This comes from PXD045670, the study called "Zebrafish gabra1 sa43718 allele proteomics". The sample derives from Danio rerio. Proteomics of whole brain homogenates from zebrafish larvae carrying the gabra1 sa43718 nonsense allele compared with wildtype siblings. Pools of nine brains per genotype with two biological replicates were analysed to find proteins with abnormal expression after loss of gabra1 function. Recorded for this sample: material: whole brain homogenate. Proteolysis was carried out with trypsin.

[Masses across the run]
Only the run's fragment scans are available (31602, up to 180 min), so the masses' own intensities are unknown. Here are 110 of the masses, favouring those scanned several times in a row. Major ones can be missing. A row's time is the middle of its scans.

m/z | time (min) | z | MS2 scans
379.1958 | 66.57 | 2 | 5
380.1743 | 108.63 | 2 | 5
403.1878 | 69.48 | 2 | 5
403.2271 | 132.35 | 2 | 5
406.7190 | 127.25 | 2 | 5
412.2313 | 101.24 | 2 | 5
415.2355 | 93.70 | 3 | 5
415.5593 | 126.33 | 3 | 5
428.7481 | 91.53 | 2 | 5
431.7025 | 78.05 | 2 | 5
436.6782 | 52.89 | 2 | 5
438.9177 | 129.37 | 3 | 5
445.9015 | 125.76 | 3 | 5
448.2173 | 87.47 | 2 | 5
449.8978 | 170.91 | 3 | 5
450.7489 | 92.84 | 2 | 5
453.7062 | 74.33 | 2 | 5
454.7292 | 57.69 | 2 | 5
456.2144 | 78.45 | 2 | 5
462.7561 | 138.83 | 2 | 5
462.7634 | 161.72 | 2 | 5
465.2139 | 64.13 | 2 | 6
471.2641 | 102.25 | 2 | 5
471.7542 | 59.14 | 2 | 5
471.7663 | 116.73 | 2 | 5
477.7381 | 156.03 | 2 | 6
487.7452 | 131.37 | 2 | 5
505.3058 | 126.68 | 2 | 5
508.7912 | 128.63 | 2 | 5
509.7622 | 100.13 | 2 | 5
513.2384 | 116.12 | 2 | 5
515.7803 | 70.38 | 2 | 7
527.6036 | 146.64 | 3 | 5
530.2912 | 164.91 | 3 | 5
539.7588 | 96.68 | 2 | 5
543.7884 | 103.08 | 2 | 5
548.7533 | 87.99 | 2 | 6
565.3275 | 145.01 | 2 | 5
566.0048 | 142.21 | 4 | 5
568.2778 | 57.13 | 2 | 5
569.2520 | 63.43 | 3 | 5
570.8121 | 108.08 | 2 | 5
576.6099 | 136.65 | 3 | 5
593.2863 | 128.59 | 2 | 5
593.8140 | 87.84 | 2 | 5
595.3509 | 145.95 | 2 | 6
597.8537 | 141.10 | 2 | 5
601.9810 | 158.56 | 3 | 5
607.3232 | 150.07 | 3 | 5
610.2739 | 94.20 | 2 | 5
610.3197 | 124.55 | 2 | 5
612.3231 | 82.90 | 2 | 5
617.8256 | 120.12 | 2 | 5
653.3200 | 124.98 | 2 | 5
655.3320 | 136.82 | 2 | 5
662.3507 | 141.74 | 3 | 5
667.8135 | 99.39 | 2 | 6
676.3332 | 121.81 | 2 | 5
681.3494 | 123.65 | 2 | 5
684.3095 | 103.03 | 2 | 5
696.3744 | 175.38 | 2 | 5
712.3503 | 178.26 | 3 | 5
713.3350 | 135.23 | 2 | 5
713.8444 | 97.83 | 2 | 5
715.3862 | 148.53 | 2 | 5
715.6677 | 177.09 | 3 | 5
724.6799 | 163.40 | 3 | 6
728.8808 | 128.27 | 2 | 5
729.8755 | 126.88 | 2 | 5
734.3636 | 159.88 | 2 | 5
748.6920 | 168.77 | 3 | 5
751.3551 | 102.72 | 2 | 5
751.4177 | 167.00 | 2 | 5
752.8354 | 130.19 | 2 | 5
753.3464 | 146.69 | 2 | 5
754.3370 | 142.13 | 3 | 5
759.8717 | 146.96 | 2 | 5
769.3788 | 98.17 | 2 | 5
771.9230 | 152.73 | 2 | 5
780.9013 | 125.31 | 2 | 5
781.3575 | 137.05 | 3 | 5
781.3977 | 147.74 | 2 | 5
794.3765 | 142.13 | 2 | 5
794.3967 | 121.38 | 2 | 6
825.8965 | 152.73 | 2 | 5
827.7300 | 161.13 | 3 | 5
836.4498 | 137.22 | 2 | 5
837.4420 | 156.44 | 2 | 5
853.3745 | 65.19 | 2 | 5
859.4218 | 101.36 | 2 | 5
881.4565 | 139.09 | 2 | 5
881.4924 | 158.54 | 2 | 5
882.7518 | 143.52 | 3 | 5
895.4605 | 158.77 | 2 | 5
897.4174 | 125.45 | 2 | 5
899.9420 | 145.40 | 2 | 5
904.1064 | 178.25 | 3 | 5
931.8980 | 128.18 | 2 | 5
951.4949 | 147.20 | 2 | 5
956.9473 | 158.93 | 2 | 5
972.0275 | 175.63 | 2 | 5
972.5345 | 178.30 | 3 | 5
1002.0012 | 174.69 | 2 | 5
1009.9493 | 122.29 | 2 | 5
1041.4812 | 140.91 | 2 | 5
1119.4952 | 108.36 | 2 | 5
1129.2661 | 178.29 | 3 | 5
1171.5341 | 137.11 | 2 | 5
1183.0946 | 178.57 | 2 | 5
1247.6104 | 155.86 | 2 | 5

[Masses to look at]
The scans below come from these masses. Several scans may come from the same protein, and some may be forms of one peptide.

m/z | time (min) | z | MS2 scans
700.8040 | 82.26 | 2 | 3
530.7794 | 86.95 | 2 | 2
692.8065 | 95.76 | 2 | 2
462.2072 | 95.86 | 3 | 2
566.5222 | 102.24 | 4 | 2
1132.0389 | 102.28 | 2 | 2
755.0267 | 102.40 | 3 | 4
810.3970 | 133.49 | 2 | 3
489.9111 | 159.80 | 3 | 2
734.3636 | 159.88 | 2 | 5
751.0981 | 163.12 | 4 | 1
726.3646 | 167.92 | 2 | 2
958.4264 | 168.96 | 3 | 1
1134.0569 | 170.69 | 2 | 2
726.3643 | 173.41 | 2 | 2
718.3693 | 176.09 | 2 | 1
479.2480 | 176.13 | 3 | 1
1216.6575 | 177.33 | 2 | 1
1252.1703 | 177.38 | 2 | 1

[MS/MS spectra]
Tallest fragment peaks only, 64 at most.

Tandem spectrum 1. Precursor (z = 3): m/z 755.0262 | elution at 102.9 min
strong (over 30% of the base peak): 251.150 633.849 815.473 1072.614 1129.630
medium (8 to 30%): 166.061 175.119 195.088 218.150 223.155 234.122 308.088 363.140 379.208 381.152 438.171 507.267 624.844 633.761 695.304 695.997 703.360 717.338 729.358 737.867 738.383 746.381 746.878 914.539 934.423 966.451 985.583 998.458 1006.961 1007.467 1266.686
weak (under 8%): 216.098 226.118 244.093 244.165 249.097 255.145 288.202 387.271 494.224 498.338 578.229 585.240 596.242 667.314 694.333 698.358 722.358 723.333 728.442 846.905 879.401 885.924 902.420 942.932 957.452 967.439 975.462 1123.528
Fragment assignments: 218.150 y2, 494.224 y4, 942.932 y15(2+), 1006.961 y16(2+), 251.150 b2, 379.208 b3, 507.267 b4, 746.381 b12(2+), 585.240 y9-NH3(2+), 934.423 y15-NH3(2+), 998.458 y16-NH3(2+), 737.867 b12-NH3(2+), 223.155 a2, 746.878 b12(2+) 13C, 1007.467 y16(2+) 13C
Ranking:
#1 LHQQIDKVDEERYDM(+15.99)EAK	0.90

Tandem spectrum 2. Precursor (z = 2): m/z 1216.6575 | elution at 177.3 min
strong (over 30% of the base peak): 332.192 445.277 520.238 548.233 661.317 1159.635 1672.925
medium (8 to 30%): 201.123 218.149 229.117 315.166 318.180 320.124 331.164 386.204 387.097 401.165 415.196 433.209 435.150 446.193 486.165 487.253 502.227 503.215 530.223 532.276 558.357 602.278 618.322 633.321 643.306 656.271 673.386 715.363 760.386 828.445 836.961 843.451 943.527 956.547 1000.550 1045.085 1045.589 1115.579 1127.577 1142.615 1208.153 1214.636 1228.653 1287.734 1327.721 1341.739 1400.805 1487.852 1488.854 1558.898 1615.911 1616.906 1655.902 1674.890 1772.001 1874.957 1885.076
Fragment assignments: 218.149 y2, 332.192 y3, 445.277 y4, 558.357 y5, 673.386 y6, 1159.635 y10, 1287.734 y11, 1400.805 y12, 1487.852 y13, 1558.898 y14, 1615.911 y15, 1672.925 y16, 836.961 y16(2+), 1772.001 y17, 1885.076 y18, 1045.085 y20(2+), 229.117 b2, 401.165 b4, 548.233 b5, 661.317 b6, 760.386 b7, 1874.957 b18, 315.166 y3-NH3, 1142.615 y10-NH3, 1655.902 y16-NH3, 828.445 y16-NH3(2+), 530.223 b5-H2O, 643.306 b6-H2O, 1127.577 b12-H2O, 201.123 a2, 520.238 a5, 633.321 a6, 1208.153 precursor-NH3(2+), 318.180 int(GFL), 320.124 int(DGF), 433.209 int(LDGF), 487.253 int(PEFI), 602.278 int(PEFID), 715.363 int(PEFIDI), 1045.589 y20(2+) 13C, 1488.854 y13 13C, 1616.906 y15 13C
Ranking:
#1 DLDGFLVGGASLKPEFIDIINAK	0.99

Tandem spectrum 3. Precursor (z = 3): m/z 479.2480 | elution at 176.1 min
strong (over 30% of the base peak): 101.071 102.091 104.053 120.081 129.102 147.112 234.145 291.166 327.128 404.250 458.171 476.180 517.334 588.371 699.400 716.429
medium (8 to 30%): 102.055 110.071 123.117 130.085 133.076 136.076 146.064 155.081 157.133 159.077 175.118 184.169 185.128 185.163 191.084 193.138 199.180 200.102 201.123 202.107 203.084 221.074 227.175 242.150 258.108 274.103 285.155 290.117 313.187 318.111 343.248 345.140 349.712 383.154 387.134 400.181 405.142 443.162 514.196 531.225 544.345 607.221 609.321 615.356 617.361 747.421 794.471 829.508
Fragment assignments: 147.112 y1, 234.145 y2, 291.166 y3, 404.250 y4, 517.334 y5, 588.371 y6, 716.429 y7, 829.508 y8, 290.117 b3, 405.142 b4, 476.180 b5, 607.221 b6, 129.102 y1-H2O, 130.085 y1-NH3, 699.400 y7-NH3, 349.712 y7-H2O(2+), 387.134 b4-H2O, 458.171 b5-H2O, 191.084 a2, 157.133 int(AL-CO), 159.077 int(SA), 185.128 int(AL), 199.180 int(LL-CO), 200.102 int(QA), 203.084 int(AM), 227.175 int(LL), 242.150 int(LQ), 258.108 int(ADA), 274.103 int(SAD), 313.187 int(LQA), 318.111 int(DAM), 345.140 int(SADA), 101.071 imm Q, 104.053 imm M
Ranking:
#1 MSADAMLQALLGSK	0.99

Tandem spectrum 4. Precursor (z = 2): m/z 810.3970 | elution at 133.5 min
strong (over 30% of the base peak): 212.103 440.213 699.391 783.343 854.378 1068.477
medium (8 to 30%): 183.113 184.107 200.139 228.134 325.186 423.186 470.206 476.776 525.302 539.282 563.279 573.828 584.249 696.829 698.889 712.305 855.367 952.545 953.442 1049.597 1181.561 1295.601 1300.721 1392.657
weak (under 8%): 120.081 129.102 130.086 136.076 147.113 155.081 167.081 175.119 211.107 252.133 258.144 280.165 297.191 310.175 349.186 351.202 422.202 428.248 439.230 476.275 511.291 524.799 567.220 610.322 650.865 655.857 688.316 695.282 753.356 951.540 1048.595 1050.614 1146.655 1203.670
Fragment assignments: 147.113 y1, 310.175 y2, 470.206 y3, 584.249 y4, 712.305 y5, 783.343 y6, 854.378 y7, 953.442 y8, 1068.477 y9, 1181.561 y10, 1295.601 y11, 1392.657 y12, 696.829 y12(2+), 228.134 b2, 325.186 b3, 439.230 b4, 129.102 y1-H2O, 130.086 y1-NH3, 567.220 y4-NH3, 695.282 y5-NH3, 688.316 y12-NH3(2+), 211.107 b2-NH3, 422.202 b4-NH3, 200.139 a2, 297.191 a3, 184.107 int(NP-CO), 212.103 int(NP), 440.213 int(PNID), 539.282 int(PNIDV), 610.322 int(PNIDVA), 136.076 imm Y
Ranking:
#1 LNPNIDVAAQNC(+57.02)YK	0.99

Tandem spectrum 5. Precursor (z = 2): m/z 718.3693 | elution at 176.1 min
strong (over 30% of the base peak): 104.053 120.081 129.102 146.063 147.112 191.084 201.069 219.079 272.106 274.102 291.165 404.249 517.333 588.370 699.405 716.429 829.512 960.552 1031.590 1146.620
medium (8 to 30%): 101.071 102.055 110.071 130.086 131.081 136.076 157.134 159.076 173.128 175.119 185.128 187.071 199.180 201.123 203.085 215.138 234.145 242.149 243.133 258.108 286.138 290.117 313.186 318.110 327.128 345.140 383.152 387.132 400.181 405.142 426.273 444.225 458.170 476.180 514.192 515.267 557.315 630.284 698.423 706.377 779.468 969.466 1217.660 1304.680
Same neutral mass as scan 3, in a different charge state and at about the same time. The peaks in common include scan 3's y1, y2, y3, y4, y5, y6, y7 and y8.
Fragment assignments: 147.112 y1, 234.145 y2, 291.165 y3, 404.249 y4, 517.333 y5, 588.370 y6, 716.429 y7, 829.512 y8, 960.552 y9, 1031.590 y10, 1146.620 y11, 1217.660 y12, 1304.680 y13, 219.079 b2, 290.117 b3, 405.142 b4, 476.180 b5, 129.102 y1-H2O, 130.086 y1-NH3, 698.423 y7-H2O, 699.405 y7-NH3, 201.069 b2-H2O, 272.106 b3-H2O, 387.132 b4-H2O, 458.170 b5-H2O, 191.084 a2, 131.081 int(SA-CO), 157.134 int(AL-CO), 159.076 int(SA), 185.128 int(AL), 187.071 int(AD), 203.085 int(AM), 242.149 int(LQ), 258.108 int(ADA), 274.102 int(SAD), 313.186 int(LQA), 318.110 int(DAM), 345.140 int(SADA), 426.273 int(LQAL), 444.225 int(AMLQ), 101.071 imm Q, 104.053 imm M
Ranking:
#1 MSADAMLQALLGSK	0.99

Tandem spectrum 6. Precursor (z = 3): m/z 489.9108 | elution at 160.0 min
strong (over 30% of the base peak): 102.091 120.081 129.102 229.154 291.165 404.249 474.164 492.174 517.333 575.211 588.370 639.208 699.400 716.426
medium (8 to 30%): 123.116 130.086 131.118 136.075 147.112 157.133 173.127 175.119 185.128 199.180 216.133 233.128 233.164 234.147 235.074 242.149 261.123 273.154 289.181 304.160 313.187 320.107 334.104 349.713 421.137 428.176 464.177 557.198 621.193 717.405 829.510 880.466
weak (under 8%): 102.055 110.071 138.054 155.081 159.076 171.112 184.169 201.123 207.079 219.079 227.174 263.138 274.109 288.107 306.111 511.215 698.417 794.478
Relative to scan 5, the neutral mass is about 31.99 Da heavier. The peaks in common include that scan's y1, y2, y3, y4, y5, y6, y7 and y8.
Fragment assignments: 147.112 y1, 234.147 y2, 291.165 y3, 404.249 y4, 517.333 y5, 588.370 y6, 716.426 y7, 829.510 y8, 235.074 b2, 306.111 b3, 421.137 b4, 492.174 b5, 639.208 b6, 129.102 y1-H2O, 130.086 y1-NH3, 216.133 y2-H2O, 273.154 y3-H2O, 698.417 y7-H2O, 699.400 y7-NH3, 349.713 y7-H2O(2+), 428.176 b5-CH4SO, 474.164 b5-H2O, 575.211 b6-CH4SO, 621.193 b6-H2O, 207.079 a2, 464.177 a5, 157.133 int(AL-CO), 159.076 int(SA), 171.112 int(LG), 185.128 int(AL), 199.180 int(LL-CO), 219.079 int(AM(+15.99)), 227.174 int(LL), 242.149 int(LQ), 261.123 int(M(+15.99)L), 313.187 int(LQA), 334.104 int(DAM(+15.99))
Ranking:
#1 M(+15.99)SADAM(+15.99)LQALLGSK	0.85
#2 M(+15.99)SADSMLQALLGSK	0.15
The fragments do not clearly separate these candidates.

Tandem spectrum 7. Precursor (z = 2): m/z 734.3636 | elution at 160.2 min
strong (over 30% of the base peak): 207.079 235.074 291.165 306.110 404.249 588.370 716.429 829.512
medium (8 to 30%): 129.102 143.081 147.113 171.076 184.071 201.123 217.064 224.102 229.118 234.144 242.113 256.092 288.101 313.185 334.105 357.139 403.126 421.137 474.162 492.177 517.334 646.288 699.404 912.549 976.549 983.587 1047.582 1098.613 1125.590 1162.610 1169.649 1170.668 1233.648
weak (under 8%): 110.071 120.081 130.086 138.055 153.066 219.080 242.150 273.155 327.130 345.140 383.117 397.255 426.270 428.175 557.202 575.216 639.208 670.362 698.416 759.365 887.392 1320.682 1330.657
The same neutral mass as scan 6, in a different charge state and at about the same time. The peaks in common include that scan's y1, y2, y3, y4, y5, y6, y7 and y8.
Fragment assignments: 147.113 y1, 234.144 y2, 291.165 y3, 404.249 y4, 517.334 y5, 588.370 y6, 716.429 y7, 829.512 y8, 976.549 y9, 1047.582 y10, 1162.610 y11, 1233.648 y12, 1320.682 y13, 235.074 b2, 306.110 b3, 421.137 b4, 492.177 b5, 639.208 b6, 129.102 y1-H2O, 130.086 y1-NH3, 273.155 y3-H2O, 698.416 y7-H2O, 699.404 y7-NH3, 912.549 y9-CH4SO, 983.587 y10-CH4SO, 1098.613 y11-CH4SO, 1169.649 y12-CH4SO, 171.076 b2-CH4SO, 217.064 b2-H2O, 242.113 b3-CH4SO, 288.101 b3-H2O, 357.139 b4-CH4SO, 403.126 b4-H2O, 428.175 b5-CH4SO, 474.162 b5-H2O, 575.216 b6-CH4SO, 887.392 b9-CH4SO, 207.079 a2, 219.080 int(AM(+15.99)), 242.150 int(LQ), 313.185 int(LQA), 334.105 int(DAM(+15.99)), 345.140 int(SADA), 426.270 int(LQAL)
Ranking:
#1 M(+15.99)SADAM(+15.99)LQALLGSK	0.99

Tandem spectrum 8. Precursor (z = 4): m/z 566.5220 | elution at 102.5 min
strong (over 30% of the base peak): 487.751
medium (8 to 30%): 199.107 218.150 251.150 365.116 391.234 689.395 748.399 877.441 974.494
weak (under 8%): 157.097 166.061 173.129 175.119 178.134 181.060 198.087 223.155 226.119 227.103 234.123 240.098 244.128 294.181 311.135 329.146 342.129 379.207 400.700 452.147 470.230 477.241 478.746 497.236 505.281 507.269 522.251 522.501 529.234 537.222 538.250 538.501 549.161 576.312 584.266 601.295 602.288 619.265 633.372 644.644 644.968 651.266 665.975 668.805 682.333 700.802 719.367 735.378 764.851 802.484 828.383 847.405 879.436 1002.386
The same neutral mass as scan 1, at another charge and at about the same time. The peaks in common include scan 1's b2, b3, b4 and y2.
Fragment assignments: 218.150 y2, 529.234 y8(2+), 651.266 y10(2+), 700.802 y11(2+), 764.851 y12(2+), 538.250 y17(4+), 251.150 b2, 379.207 b3, 507.269 b4, 735.378 b6, 497.236 y8-CH4SO(2+), 619.265 y10-CH4SO(2+), 668.805 y11-CH4SO(2+), 223.155 a2, 538.501 y17(4+) 13C
Ranking:
#1 LHQQIDKVDEERYDM(+15.99)EAK	0.90
Probable second peptide in the scan: GVPEDKNPFK, charge 2, m/z 565.80; its peaks: 157.097 b2, 294.181 y2, 391.234 y3, 633.372 y5, 748.399 y6, 877.441 y7, 974.494 y8

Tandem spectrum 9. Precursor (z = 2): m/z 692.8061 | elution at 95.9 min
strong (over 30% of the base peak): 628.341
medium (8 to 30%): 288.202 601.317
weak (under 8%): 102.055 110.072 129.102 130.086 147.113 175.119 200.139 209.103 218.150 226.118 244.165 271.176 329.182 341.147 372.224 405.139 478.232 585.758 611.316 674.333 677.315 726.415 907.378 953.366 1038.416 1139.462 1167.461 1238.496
Fragment assignments: 147.113 y1, 218.150 y2, 478.232 y4, 585.758 y9(2+), 907.378 b7, 1038.416 b8, 1167.461 b9, 1238.496 b10, 129.102 y1-H2O, 130.086 y1-NH3, 200.139 y2-H2O, 329.182 y3-H2O, 1139.462 a9, 102.055 imm E
Ranking:
#1 VDEERYDMEAK	0.99

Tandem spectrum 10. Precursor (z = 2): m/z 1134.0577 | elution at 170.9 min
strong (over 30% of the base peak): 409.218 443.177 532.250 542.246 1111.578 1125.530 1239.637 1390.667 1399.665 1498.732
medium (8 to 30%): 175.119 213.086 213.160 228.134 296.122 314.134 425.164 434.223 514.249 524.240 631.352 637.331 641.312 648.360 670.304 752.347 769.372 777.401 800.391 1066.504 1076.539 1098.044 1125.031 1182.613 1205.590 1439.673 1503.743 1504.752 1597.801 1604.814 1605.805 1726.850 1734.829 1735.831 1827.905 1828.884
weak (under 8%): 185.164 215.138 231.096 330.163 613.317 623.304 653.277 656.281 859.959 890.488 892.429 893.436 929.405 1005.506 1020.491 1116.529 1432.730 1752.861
Fragment assignments: 175.119 y1, 409.218 y3, 637.331 y5, 800.391 y6, 1111.578 y9, 1182.613 y10, 1239.637 y11, 1399.665 y12, 1498.732 y13, 1597.801 y14, 1726.850 y15, 1827.905 y16, 1020.491 y18(2+), 228.134 b2, 670.304 b6, 769.372 b7, 653.277 b6-NH3, 752.347 b7-NH3, 1125.530 precursor-NH3(2+), 213.086 int(PD), 215.138 int(TI), 231.096 int(TE), 296.122 int(PDT-H2O), 314.134 int(PDT), 330.163 int(TEV), 443.177 int(PDTE), 542.246 int(PDTEV), 641.312 int(PDTEVV)
Ranking:
#1 LNPDTEVVC(+57.02)GAPTIYLDYAR	0.99

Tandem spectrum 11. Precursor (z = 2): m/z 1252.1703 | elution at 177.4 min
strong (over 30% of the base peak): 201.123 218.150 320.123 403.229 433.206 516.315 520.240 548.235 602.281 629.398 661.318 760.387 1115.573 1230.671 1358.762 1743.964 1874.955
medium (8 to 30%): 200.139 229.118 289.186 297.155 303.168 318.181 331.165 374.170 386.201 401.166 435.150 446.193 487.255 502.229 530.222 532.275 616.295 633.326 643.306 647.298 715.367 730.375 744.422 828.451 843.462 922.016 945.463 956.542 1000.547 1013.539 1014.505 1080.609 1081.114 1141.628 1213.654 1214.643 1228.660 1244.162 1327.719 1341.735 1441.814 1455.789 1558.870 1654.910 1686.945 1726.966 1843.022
Compared with scan 2, this peptide measures about 71.03 Da heavier. The peaks in common include that scan's b2, b4, b5, b6, b7 and b18. Moved by the same mass: that scan's y3 to 403.229 (y4 here), y4 to 516.315 (y5 here), y5 to 629.398 (y6 here), y6 to 744.422 (y7 here), y10 to 1230.671 (y11 here).
Fragment assignments: 218.150 y2, 289.186 y3, 403.229 y4, 516.315 y5, 629.398 y6, 744.422 y7, 1230.671 y11, 1358.762 y12, 1558.870 y14, 1686.945 y16, 1743.964 y17, 1843.022 y18, 922.016 y18(2+), 1080.609 y21(2+), 229.118 b2, 401.166 b4, 548.235 b5, 661.318 b6, 760.387 b7, 945.463 b10, 1874.955 b18, 200.139 y2-H2O, 386.201 y4-NH3, 1213.654 y11-NH3, 1341.735 y12-NH3, 530.222 b5-H2O, 643.306 b6-H2O, 201.123 a2, 520.240 a5, 633.326 a6, 318.181 int(GFL), 320.123 int(DGF), 374.170 int(PEF), 433.206 int(LDGF), 487.255 int(PEFI), 602.281 int(PEFID), 715.367 int(PEFIDI), 1081.114 y21(2+) 13C
Ranking:
#1 DLDGFLVGGASLKPEFIDIINAKA	0.90

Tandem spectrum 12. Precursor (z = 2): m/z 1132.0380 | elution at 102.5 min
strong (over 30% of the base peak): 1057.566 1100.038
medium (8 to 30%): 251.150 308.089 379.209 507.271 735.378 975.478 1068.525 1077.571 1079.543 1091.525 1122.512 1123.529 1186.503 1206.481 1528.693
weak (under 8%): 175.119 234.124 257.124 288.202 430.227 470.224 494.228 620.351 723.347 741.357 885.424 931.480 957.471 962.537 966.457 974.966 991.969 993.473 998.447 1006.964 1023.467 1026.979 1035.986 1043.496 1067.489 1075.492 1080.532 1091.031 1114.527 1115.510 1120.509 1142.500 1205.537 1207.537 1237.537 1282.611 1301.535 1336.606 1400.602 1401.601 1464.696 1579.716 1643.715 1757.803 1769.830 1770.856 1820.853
Same neutral mass as scan 8, in a different charge state and at about the same time. Recurring here: that scan's b2, b3, b4 and b6.
Fragment assignments: 494.228 y4, 1186.503 y9, 1301.535 y10, 1400.602 y11, 1528.693 y12, 1643.715 y13, 1006.964 y16(2+), 1075.492 y17(2+), 251.150 b2, 379.209 b3, 507.271 b4, 620.351 b5, 735.378 b6, 962.537 b8, 1077.571 b9, 1769.830 b14, 885.424 b14(2+), 1023.467 b16(2+), 430.227 y4-CH4SO, 1122.512 y9-CH4SO, 1237.537 y10-CH4SO, 1336.606 y11-CH4SO, 1464.696 y12-CH4SO, 1579.716 y13-CH4SO, 974.966 y16-CH4SO(2+), 998.447 y16-NH3(2+), 1043.496 y17-CH4SO(2+), 1100.038 precursor-CH4SO(2+), 1123.529 precursor-NH3(2+), 1401.601 y11 13C
Ranking:
#1 LHQQIDKVDEERYDM(+15.99)EAK	0.99

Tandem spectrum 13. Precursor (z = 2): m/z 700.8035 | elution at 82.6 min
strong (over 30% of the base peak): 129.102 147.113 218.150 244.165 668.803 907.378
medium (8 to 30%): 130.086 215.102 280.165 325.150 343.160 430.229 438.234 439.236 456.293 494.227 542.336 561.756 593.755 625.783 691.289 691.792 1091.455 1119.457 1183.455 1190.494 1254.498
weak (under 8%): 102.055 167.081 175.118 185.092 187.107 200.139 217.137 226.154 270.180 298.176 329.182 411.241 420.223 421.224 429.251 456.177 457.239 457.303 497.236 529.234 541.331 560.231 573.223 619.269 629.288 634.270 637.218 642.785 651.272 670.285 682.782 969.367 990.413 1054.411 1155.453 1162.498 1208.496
Relative to scan 9, the neutral mass is about 15.99 Da heavier. Recurring here: that scan's b7, y1 and y2. Shifted by that mass, divided by the ion's charge: scan 9's b8 to 1054.411, b9 to 1183.455, b10 to 1254.498, y4 to 494.227, y9(2+) to 593.755.
Fragment assignments: 147.113 y1, 218.150 y2, 494.227 y4, 529.234 y8(2+), 593.755 y9(2+), 651.272 y10(2+), 215.102 b2, 629.288 b5, 907.378 b7, 1054.411 b8, 1183.455 b9, 1254.498 b10, 129.102 y1-H2O, 130.086 y1-NH3, 200.139 y2-H2O, 329.182 y3-H2O, 430.229 y4-CH4SO, 497.236 y8-CH4SO(2+), 561.756 y9-CH4SO(2+), 619.269 y10-CH4SO(2+), 990.413 b8-CH4SO, 1119.457 b9-CH4SO, 1190.494 b10-CH4SO, 187.107 a2, 1155.453 a9, 668.803 precursor-CH4SO(2+), 691.792 precursor-H2O(2+), 102.055 imm E
Ranking:
#1 VDEERYDM(+15.99)EAK	0.99

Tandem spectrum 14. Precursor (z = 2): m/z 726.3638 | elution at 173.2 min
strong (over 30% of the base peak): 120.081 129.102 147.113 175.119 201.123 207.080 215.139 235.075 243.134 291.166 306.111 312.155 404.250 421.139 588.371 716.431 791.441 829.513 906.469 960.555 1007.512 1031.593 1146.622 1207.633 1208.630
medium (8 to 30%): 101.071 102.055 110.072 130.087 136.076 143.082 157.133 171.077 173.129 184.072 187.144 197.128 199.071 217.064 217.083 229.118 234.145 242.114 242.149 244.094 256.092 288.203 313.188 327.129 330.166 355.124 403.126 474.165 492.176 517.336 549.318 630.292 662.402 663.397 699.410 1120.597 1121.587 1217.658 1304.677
Relative to scan 6, this peptide measures about 16.00 Da lighter. Recurring here: that scan's y1, y2, y3, y4, y5, y6, y7 and y8.
Fragment assignments: 147.113 y1, 234.145 y2, 291.166 y3, 404.250 y4, 517.336 y5, 588.371 y6, 716.431 y7, 829.513 y8, 960.555 y9, 1031.593 y10, 1146.622 y11, 1217.658 y12, 1304.677 y13, 235.075 b2, 306.111 b3, 421.139 b4, 492.176 b5, 129.102 y1-H2O, 130.087 y1-NH3, 699.410 y7-NH3, 171.077 b2-CH4SO, 217.064 b2-H2O, 242.114 b3-CH4SO, 403.126 b4-H2O, 474.165 b5-H2O, 207.080 a2, 242.149 int(LQ), 313.188 int(LQA), 101.071 imm Q
Ranking:
#1 M(+15.99)SADAMLQALLGSK	0.99
Probable second peptide in the scan: LESLTDEINFLR, charge 2, m/z 725.38; its peaks: 175.119 y1, 243.134 b2, 288.203 y2, 330.166 b3, 549.318 y4, 662.402 y5, 791.441 y6, 906.469 y7, 1007.512 y8, 1120.597 y9, 1207.633 y10

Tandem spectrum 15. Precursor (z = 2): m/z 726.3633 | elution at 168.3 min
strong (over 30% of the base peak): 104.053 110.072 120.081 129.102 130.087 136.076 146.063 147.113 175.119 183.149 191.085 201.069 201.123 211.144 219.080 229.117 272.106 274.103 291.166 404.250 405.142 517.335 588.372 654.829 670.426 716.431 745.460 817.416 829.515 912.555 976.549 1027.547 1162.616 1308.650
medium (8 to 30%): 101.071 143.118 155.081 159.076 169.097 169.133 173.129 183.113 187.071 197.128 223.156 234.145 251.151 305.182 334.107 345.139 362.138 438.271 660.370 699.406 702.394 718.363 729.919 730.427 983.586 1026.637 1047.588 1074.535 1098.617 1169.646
The same precursor as scan 14, but 5 min earlier. A modification may sit on another residue here, which would move the fragments between the two sites. Recurring here: scan 14's y1, y2, y3, y4, y5, y6, y7 and y8.
Fragment assignments: 147.113 y1, 234.145 y2, 291.166 y3, 404.250 y4, 517.335 y5, 588.372 y6, 716.431 y7, 829.515 y8, 976.549 y9, 1047.588 y10, 1162.616 y11, 219.080 b2, 405.142 b4, 129.102 y1-H2O, 130.087 y1-NH3, 699.406 y7-NH3, 912.555 y9-CH4SO, 983.586 y10-CH4SO, 1098.617 y11-CH4SO, 1169.646 y12-CH4SO, 201.069 b2-H2O, 272.106 b3-H2O, 191.085 a2, 274.103 int(SAD), 334.107 int(DAM(+15.99)), 345.139 int(SADA), 101.071 imm Q, 104.053 imm M
Ranking:
#1 MSADAM(+15.99)LQALLGSK	0.80
#2 MSADSMLQALLGSK	0.20
The fragments do not clearly separate these candidates.

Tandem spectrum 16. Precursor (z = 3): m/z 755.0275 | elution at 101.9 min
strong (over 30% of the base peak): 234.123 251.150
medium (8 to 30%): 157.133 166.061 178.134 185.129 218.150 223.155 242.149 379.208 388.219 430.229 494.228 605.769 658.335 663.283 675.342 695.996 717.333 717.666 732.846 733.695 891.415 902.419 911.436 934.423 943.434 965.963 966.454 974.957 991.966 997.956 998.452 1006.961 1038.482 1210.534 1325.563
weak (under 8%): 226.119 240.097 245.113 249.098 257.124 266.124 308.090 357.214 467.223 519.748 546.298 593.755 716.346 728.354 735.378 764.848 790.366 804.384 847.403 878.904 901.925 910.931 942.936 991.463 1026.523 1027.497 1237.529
Same neutral mass as scan 12, in a different charge state. The peaks in common include that scan's b2, b3, b6, y4 and y16(2+).
Fragment assignments: 218.150 y2, 494.228 y4, 593.755 y9(2+), 764.848 y12(2+), 878.904 y14(2+), 942.936 y15(2+), 1006.961 y16(2+), 717.333 y17(3+), 251.150 b2, 379.208 b3, 735.378 b6, 430.229 y4-CH4SO, 1237.529 y10-CH4SO, 732.846 y12-CH4SO(2+), 910.931 y15-CH4SO(2+), 934.423 y15-NH3(2+), 997.956 y16-H2O(2+), 998.452 y16-NH3(2+), 223.155 a2, 733.695 precursor-CH4SO(3+), 357.214 int(IDK), 717.666 y17(3+) 13C, 911.436 y15-CH4SO(2+) 13C, 943.434 y15(2+) 13C
Ranking:
#1 LHQQIDKVDEERYDM(+15.99)EAK	0.90

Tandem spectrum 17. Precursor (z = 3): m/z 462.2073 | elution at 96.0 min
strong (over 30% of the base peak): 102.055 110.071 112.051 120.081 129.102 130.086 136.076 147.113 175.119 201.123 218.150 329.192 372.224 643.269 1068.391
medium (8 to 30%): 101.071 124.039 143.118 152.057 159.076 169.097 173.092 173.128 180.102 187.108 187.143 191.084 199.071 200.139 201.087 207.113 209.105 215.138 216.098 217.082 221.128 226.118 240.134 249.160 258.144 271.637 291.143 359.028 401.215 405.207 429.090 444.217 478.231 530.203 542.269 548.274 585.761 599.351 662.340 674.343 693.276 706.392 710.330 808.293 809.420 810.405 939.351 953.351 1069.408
Same neutral mass as scan 9, in a different charge state and at about the same time. Shared peaks include scan 9's y1, y2, y4 and y9(2+).
Fragment assignments: 147.113 y1, 218.150 y2, 478.231 y4, 585.761 y9(2+), 643.269 y10(2+), 129.102 y1-H2O, 130.086 y1-NH3, 200.139 y2-H2O, 201.123 y2-NH3, 187.108 a2, 102.055 imm E, 136.076 imm Y
Ranking:
#1 VDEERYDMEAK	0.99

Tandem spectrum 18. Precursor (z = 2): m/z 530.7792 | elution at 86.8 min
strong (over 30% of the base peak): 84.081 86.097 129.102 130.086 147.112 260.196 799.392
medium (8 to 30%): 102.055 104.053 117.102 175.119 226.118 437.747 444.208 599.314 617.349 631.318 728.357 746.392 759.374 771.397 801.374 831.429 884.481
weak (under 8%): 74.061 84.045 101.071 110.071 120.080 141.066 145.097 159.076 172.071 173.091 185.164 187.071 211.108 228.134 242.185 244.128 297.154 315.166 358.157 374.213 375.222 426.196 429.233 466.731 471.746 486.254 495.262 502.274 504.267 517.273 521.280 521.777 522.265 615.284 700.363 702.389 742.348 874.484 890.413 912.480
Fragment assignments: 147.112 y1, 260.196 y2, 375.222 y3, 504.267 y4, 617.349 y5, 746.392 y6, 874.484 y7, 437.747 y7(2+), 495.262 y8(2+), 187.071 b2, 315.166 b3, 444.208 b4, 129.102 y1-H2O, 130.086 y1-NH3, 242.185 y2-H2O, 486.254 y4-H2O, 429.233 y7-NH3(2+), 297.154 b3-H2O, 426.196 b4-H2O, 159.076 a2, 521.777 precursor-H2O(2+), 522.265 precursor-NH3(2+), 244.128 int(DK), 358.157 int(IED), 84.045 imm E-H2O, 84.081 imm K-NH3, 86.097 imm L/I, 102.055 imm E
Ranking:
#1 ADKEIEDLK	0.99
Probable second peptide in the scan: ATMQNLNDR, charge 2, m/z 531.75; its peaks: 173.091 b2, 175.119 y1, 517.273 y4, 631.318 y5, 759.374 y6, 890.413 y7

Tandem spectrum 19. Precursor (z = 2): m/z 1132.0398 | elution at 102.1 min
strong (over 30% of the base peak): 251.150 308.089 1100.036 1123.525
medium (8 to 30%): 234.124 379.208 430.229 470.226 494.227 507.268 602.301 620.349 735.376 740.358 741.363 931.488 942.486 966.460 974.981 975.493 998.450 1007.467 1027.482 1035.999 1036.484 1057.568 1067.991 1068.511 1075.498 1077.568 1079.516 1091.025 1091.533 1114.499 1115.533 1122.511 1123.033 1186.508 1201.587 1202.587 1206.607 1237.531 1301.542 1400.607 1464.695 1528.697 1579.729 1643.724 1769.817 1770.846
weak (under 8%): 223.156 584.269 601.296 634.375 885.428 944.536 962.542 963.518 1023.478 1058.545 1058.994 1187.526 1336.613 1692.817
The same precursor as scan 12 and at about the same time. Recurring here: scan 12's b16(2+), y4, y9, y10, y11, y12, y13 and y17(2+).
Fragment assignments: 494.227 y4, 1186.508 y9, 1301.542 y10, 1400.607 y11, 1528.697 y12, 1643.724 y13, 1075.498 y17(2+), 251.150 b2, 379.208 b3, 507.268 b4, 620.349 b5, 735.376 b6, 962.542 b8, 1077.568 b9, 1206.607 b10, 1769.817 b14, 885.428 b14(2+), 1023.478 b16(2+), 1058.994 b17(2+), 430.229 y4-CH4SO, 1122.511 y9-CH4SO, 1237.531 y10-CH4SO, 1464.695 y12-CH4SO, 1579.729 y13-CH4SO, 1692.817 y14-CH4SO, 998.450 y16-NH3(2+), 944.536 b8-H2O, 223.156 a2, 1100.036 precursor-CH4SO(2+), 1123.033 precursor-H2O(2+), 1123.525 precursor-NH3(2+)
Ranking:
#1 LHQQIDKVDEERYDM(+15.99)EAK	0.99

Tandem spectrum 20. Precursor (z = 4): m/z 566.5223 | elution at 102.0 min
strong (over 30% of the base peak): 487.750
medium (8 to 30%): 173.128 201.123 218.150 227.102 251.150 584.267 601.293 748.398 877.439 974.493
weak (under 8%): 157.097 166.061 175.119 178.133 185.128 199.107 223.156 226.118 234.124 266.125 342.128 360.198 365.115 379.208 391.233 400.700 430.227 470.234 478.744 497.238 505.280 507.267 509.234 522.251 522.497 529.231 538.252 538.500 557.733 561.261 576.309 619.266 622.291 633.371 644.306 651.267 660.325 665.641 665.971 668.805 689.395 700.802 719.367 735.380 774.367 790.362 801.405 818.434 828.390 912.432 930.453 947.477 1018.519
Same neutral mass as scan 16, in a different charge state and at about the same time. Shared peaks include that scan's b2, b3, b6 and y2.
Fragment assignments: 218.150 y2, 529.231 y8(2+), 651.267 y10(2+), 700.802 y11(2+), 538.252 y17(4+), 251.150 b2, 379.208 b3, 507.267 b4, 735.380 b6, 201.123 y2-NH3, 430.227 y4-CH4SO, 497.238 y8-CH4SO(2+), 619.266 y10-CH4SO(2+), 668.805 y11-CH4SO(2+), 223.156 a2, 538.500 y17(4+) 13C
Ranking:
#1 LHQQIDKVDEERYDM(+15.99)EAK	0.90

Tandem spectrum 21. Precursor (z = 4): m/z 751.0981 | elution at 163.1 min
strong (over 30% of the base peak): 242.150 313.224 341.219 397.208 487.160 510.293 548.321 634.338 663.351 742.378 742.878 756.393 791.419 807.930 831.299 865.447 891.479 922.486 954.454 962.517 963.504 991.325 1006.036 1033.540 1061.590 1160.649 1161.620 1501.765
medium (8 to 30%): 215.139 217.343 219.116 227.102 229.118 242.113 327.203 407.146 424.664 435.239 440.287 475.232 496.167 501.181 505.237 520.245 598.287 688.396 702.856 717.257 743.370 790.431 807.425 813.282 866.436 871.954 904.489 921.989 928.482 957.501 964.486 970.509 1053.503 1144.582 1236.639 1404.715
Fragment assignments: 435.239 y3, 548.321 y4, 663.351 y5, 791.419 y6, 904.489 y7, 1033.540 y8, 1404.715 y12, 702.856 y12(2+), 1501.765 y13, 807.930 y14(2+), 865.447 y15(2+), 921.989 y16(2+), 957.501 y17(2+), 1006.036 y18(2+), 501.181 b4, 717.257 b6, 831.299 b7, 991.325 b8, 496.167 b8(2+), 1144.582 y9-NH3, 742.378 y13-H2O(2+), 742.878 y13-NH3(2+), 813.282 b7-H2O, 407.146 b7-H2O(2+), 487.160 b8-H2O(2+), 229.118 int(LD), 242.113 int(PGS), 242.150 int(LQ), 397.208 int(PALD), 510.293 int(PALDL), 598.287 int(PGSVQE), 922.486 y16(2+) 13C
Ranking:
#1 ESHM(+15.99)SENC(+57.02)PALDLPGSVQELQDLC(+57.02)KK	0.99

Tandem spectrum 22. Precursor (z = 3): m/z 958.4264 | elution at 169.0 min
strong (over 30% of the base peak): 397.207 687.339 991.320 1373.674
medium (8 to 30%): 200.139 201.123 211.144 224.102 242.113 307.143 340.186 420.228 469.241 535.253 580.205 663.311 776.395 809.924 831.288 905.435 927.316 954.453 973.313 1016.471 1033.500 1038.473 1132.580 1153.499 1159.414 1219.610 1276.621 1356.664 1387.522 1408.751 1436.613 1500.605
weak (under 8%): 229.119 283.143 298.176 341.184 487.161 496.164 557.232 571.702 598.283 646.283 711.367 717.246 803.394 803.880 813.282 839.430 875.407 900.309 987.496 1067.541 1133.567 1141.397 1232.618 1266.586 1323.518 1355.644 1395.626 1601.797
Relative to scan 21, this peptide measures about 128.11 Da lighter. Recurring here: that scan's b6, b7, b8 and b8(2+). Shifted by that mass: that scan's y5 to 535.253 (y4 here), y6 to 663.311 (y5 here), y7 to 776.395 (y6 here), y8 to 905.435 (y7 here), y12 to 1276.621 (y11 here).
Fragment assignments: 307.143 y2, 420.228 y3, 535.253 y4, 663.311 y5, 776.395 y6, 905.435 y7, 1033.500 y8, 1132.580 y9, 1219.610 y10, 1276.621 y11, 1373.674 y12, 687.339 y12(2+), 1601.797 y14, 717.246 b6, 831.288 b7, 991.320 b8, 496.164 b8(2+), 1159.414 b10, 580.205 b10(2+), 1387.522 b12, 1500.605 b13, 646.283 y5-NH3, 1016.471 y8-NH3, 1355.644 y12-H2O, 1356.664 y12-NH3, 813.282 b7-H2O, 973.313 b8-H2O, 487.161 b8-H2O(2+), 1141.397 b10-H2O, 571.702 b10-NH3(2+), 1323.518 b12-CH4SO, 1436.613 b13-CH4SO, 201.123 int(LD-CO), 211.144 int(LP), 224.102 int(PGS-H2O), 229.119 int(LD), 242.113 int(PGS), 341.184 int(PGSV), 397.207 int(PALD), 469.241 int(PGSVQ), 598.283 int(PGSVQE)
Ranking:
#1 ESHM(+15.99)SENC(+57.02)PALDLPGSVQELQDLC(+57.02)K	0.99

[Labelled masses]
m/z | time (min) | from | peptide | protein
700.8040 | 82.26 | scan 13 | VDEERYDM(+15.99)EAK | tnni2a.4
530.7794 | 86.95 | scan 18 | ADKEIEDLK | tnni2a.4
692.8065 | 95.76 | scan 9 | VDEERYDMEAK | tnni2a.4
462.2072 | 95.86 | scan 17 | VDEERYDMEAK | tnni2a.4
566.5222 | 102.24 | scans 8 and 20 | LHQQIDKVDEERYDM(+15.99)EAK | tnni2a.4
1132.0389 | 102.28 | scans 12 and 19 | LHQQIDKVDEERYDM(+15.99)EAK | tnni2a.4
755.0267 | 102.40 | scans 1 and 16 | LHQQIDKVDEERYDM(+15.99)EAK | tnni2a.4
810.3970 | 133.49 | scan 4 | LNPNIDVAAQNC(+57.02)YK | a variant or close relative of tpi1b
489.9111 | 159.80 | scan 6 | M(+15.99)SADAM(+15.99)LQALLGSK | tnni2a.4
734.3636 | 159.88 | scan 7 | M(+15.99)SADAM(+15.99)LQALLGSK | tnni2a.4
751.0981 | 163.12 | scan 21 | ESHM(+15.99)SENC(+57.02)PALDLPGSVQELQDLC(+57.02)KK | tnni2a.4
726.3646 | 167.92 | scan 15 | MSADAM(+15.99)LQALLGSK (uncertain) | tnni2a.4, if the peptide is right
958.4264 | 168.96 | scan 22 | ESHM(+15.99)SENC(+57.02)PALDLPGSVQELQDLC(+57.02)K | tnni2a.4
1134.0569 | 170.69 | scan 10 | LNPDTEVVC(+57.02)GAPTIYLDYAR | tpi1b
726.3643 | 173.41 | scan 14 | M(+15.99)SADAMLQALLGSK | tnni2a.4
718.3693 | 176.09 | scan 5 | MSADAMLQALLGSK | tnni2a.4
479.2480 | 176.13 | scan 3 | MSADAMLQALLGSK | tnni2a.4
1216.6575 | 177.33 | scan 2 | DLDGFLVGGASLKPEFIDIINAK | tpi1b
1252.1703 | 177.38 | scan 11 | DLDGFLVGGASLKPEFIDIINAKA | tpi1b

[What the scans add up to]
- Scans 1, 3, 5, 6, 7, 8, 9, 12, 13, 14, 16, 17, 18, 19, 20, 21 and 22: 6 peptides of Troponin I type 2a (Skeletal, fast), tandem duplicate 4 isoform X1 (tnni2a.4, A0A8M2BA47). These scans cover residues 40-83, 87-95 and 115-128 of its 178 residues. Scan 15 may belong here too.
- Scans 2, 4, 10 and 11: 4 peptides of Triosephosphate isomerase B (tpi1b, Q90XG0) or of its close relatives.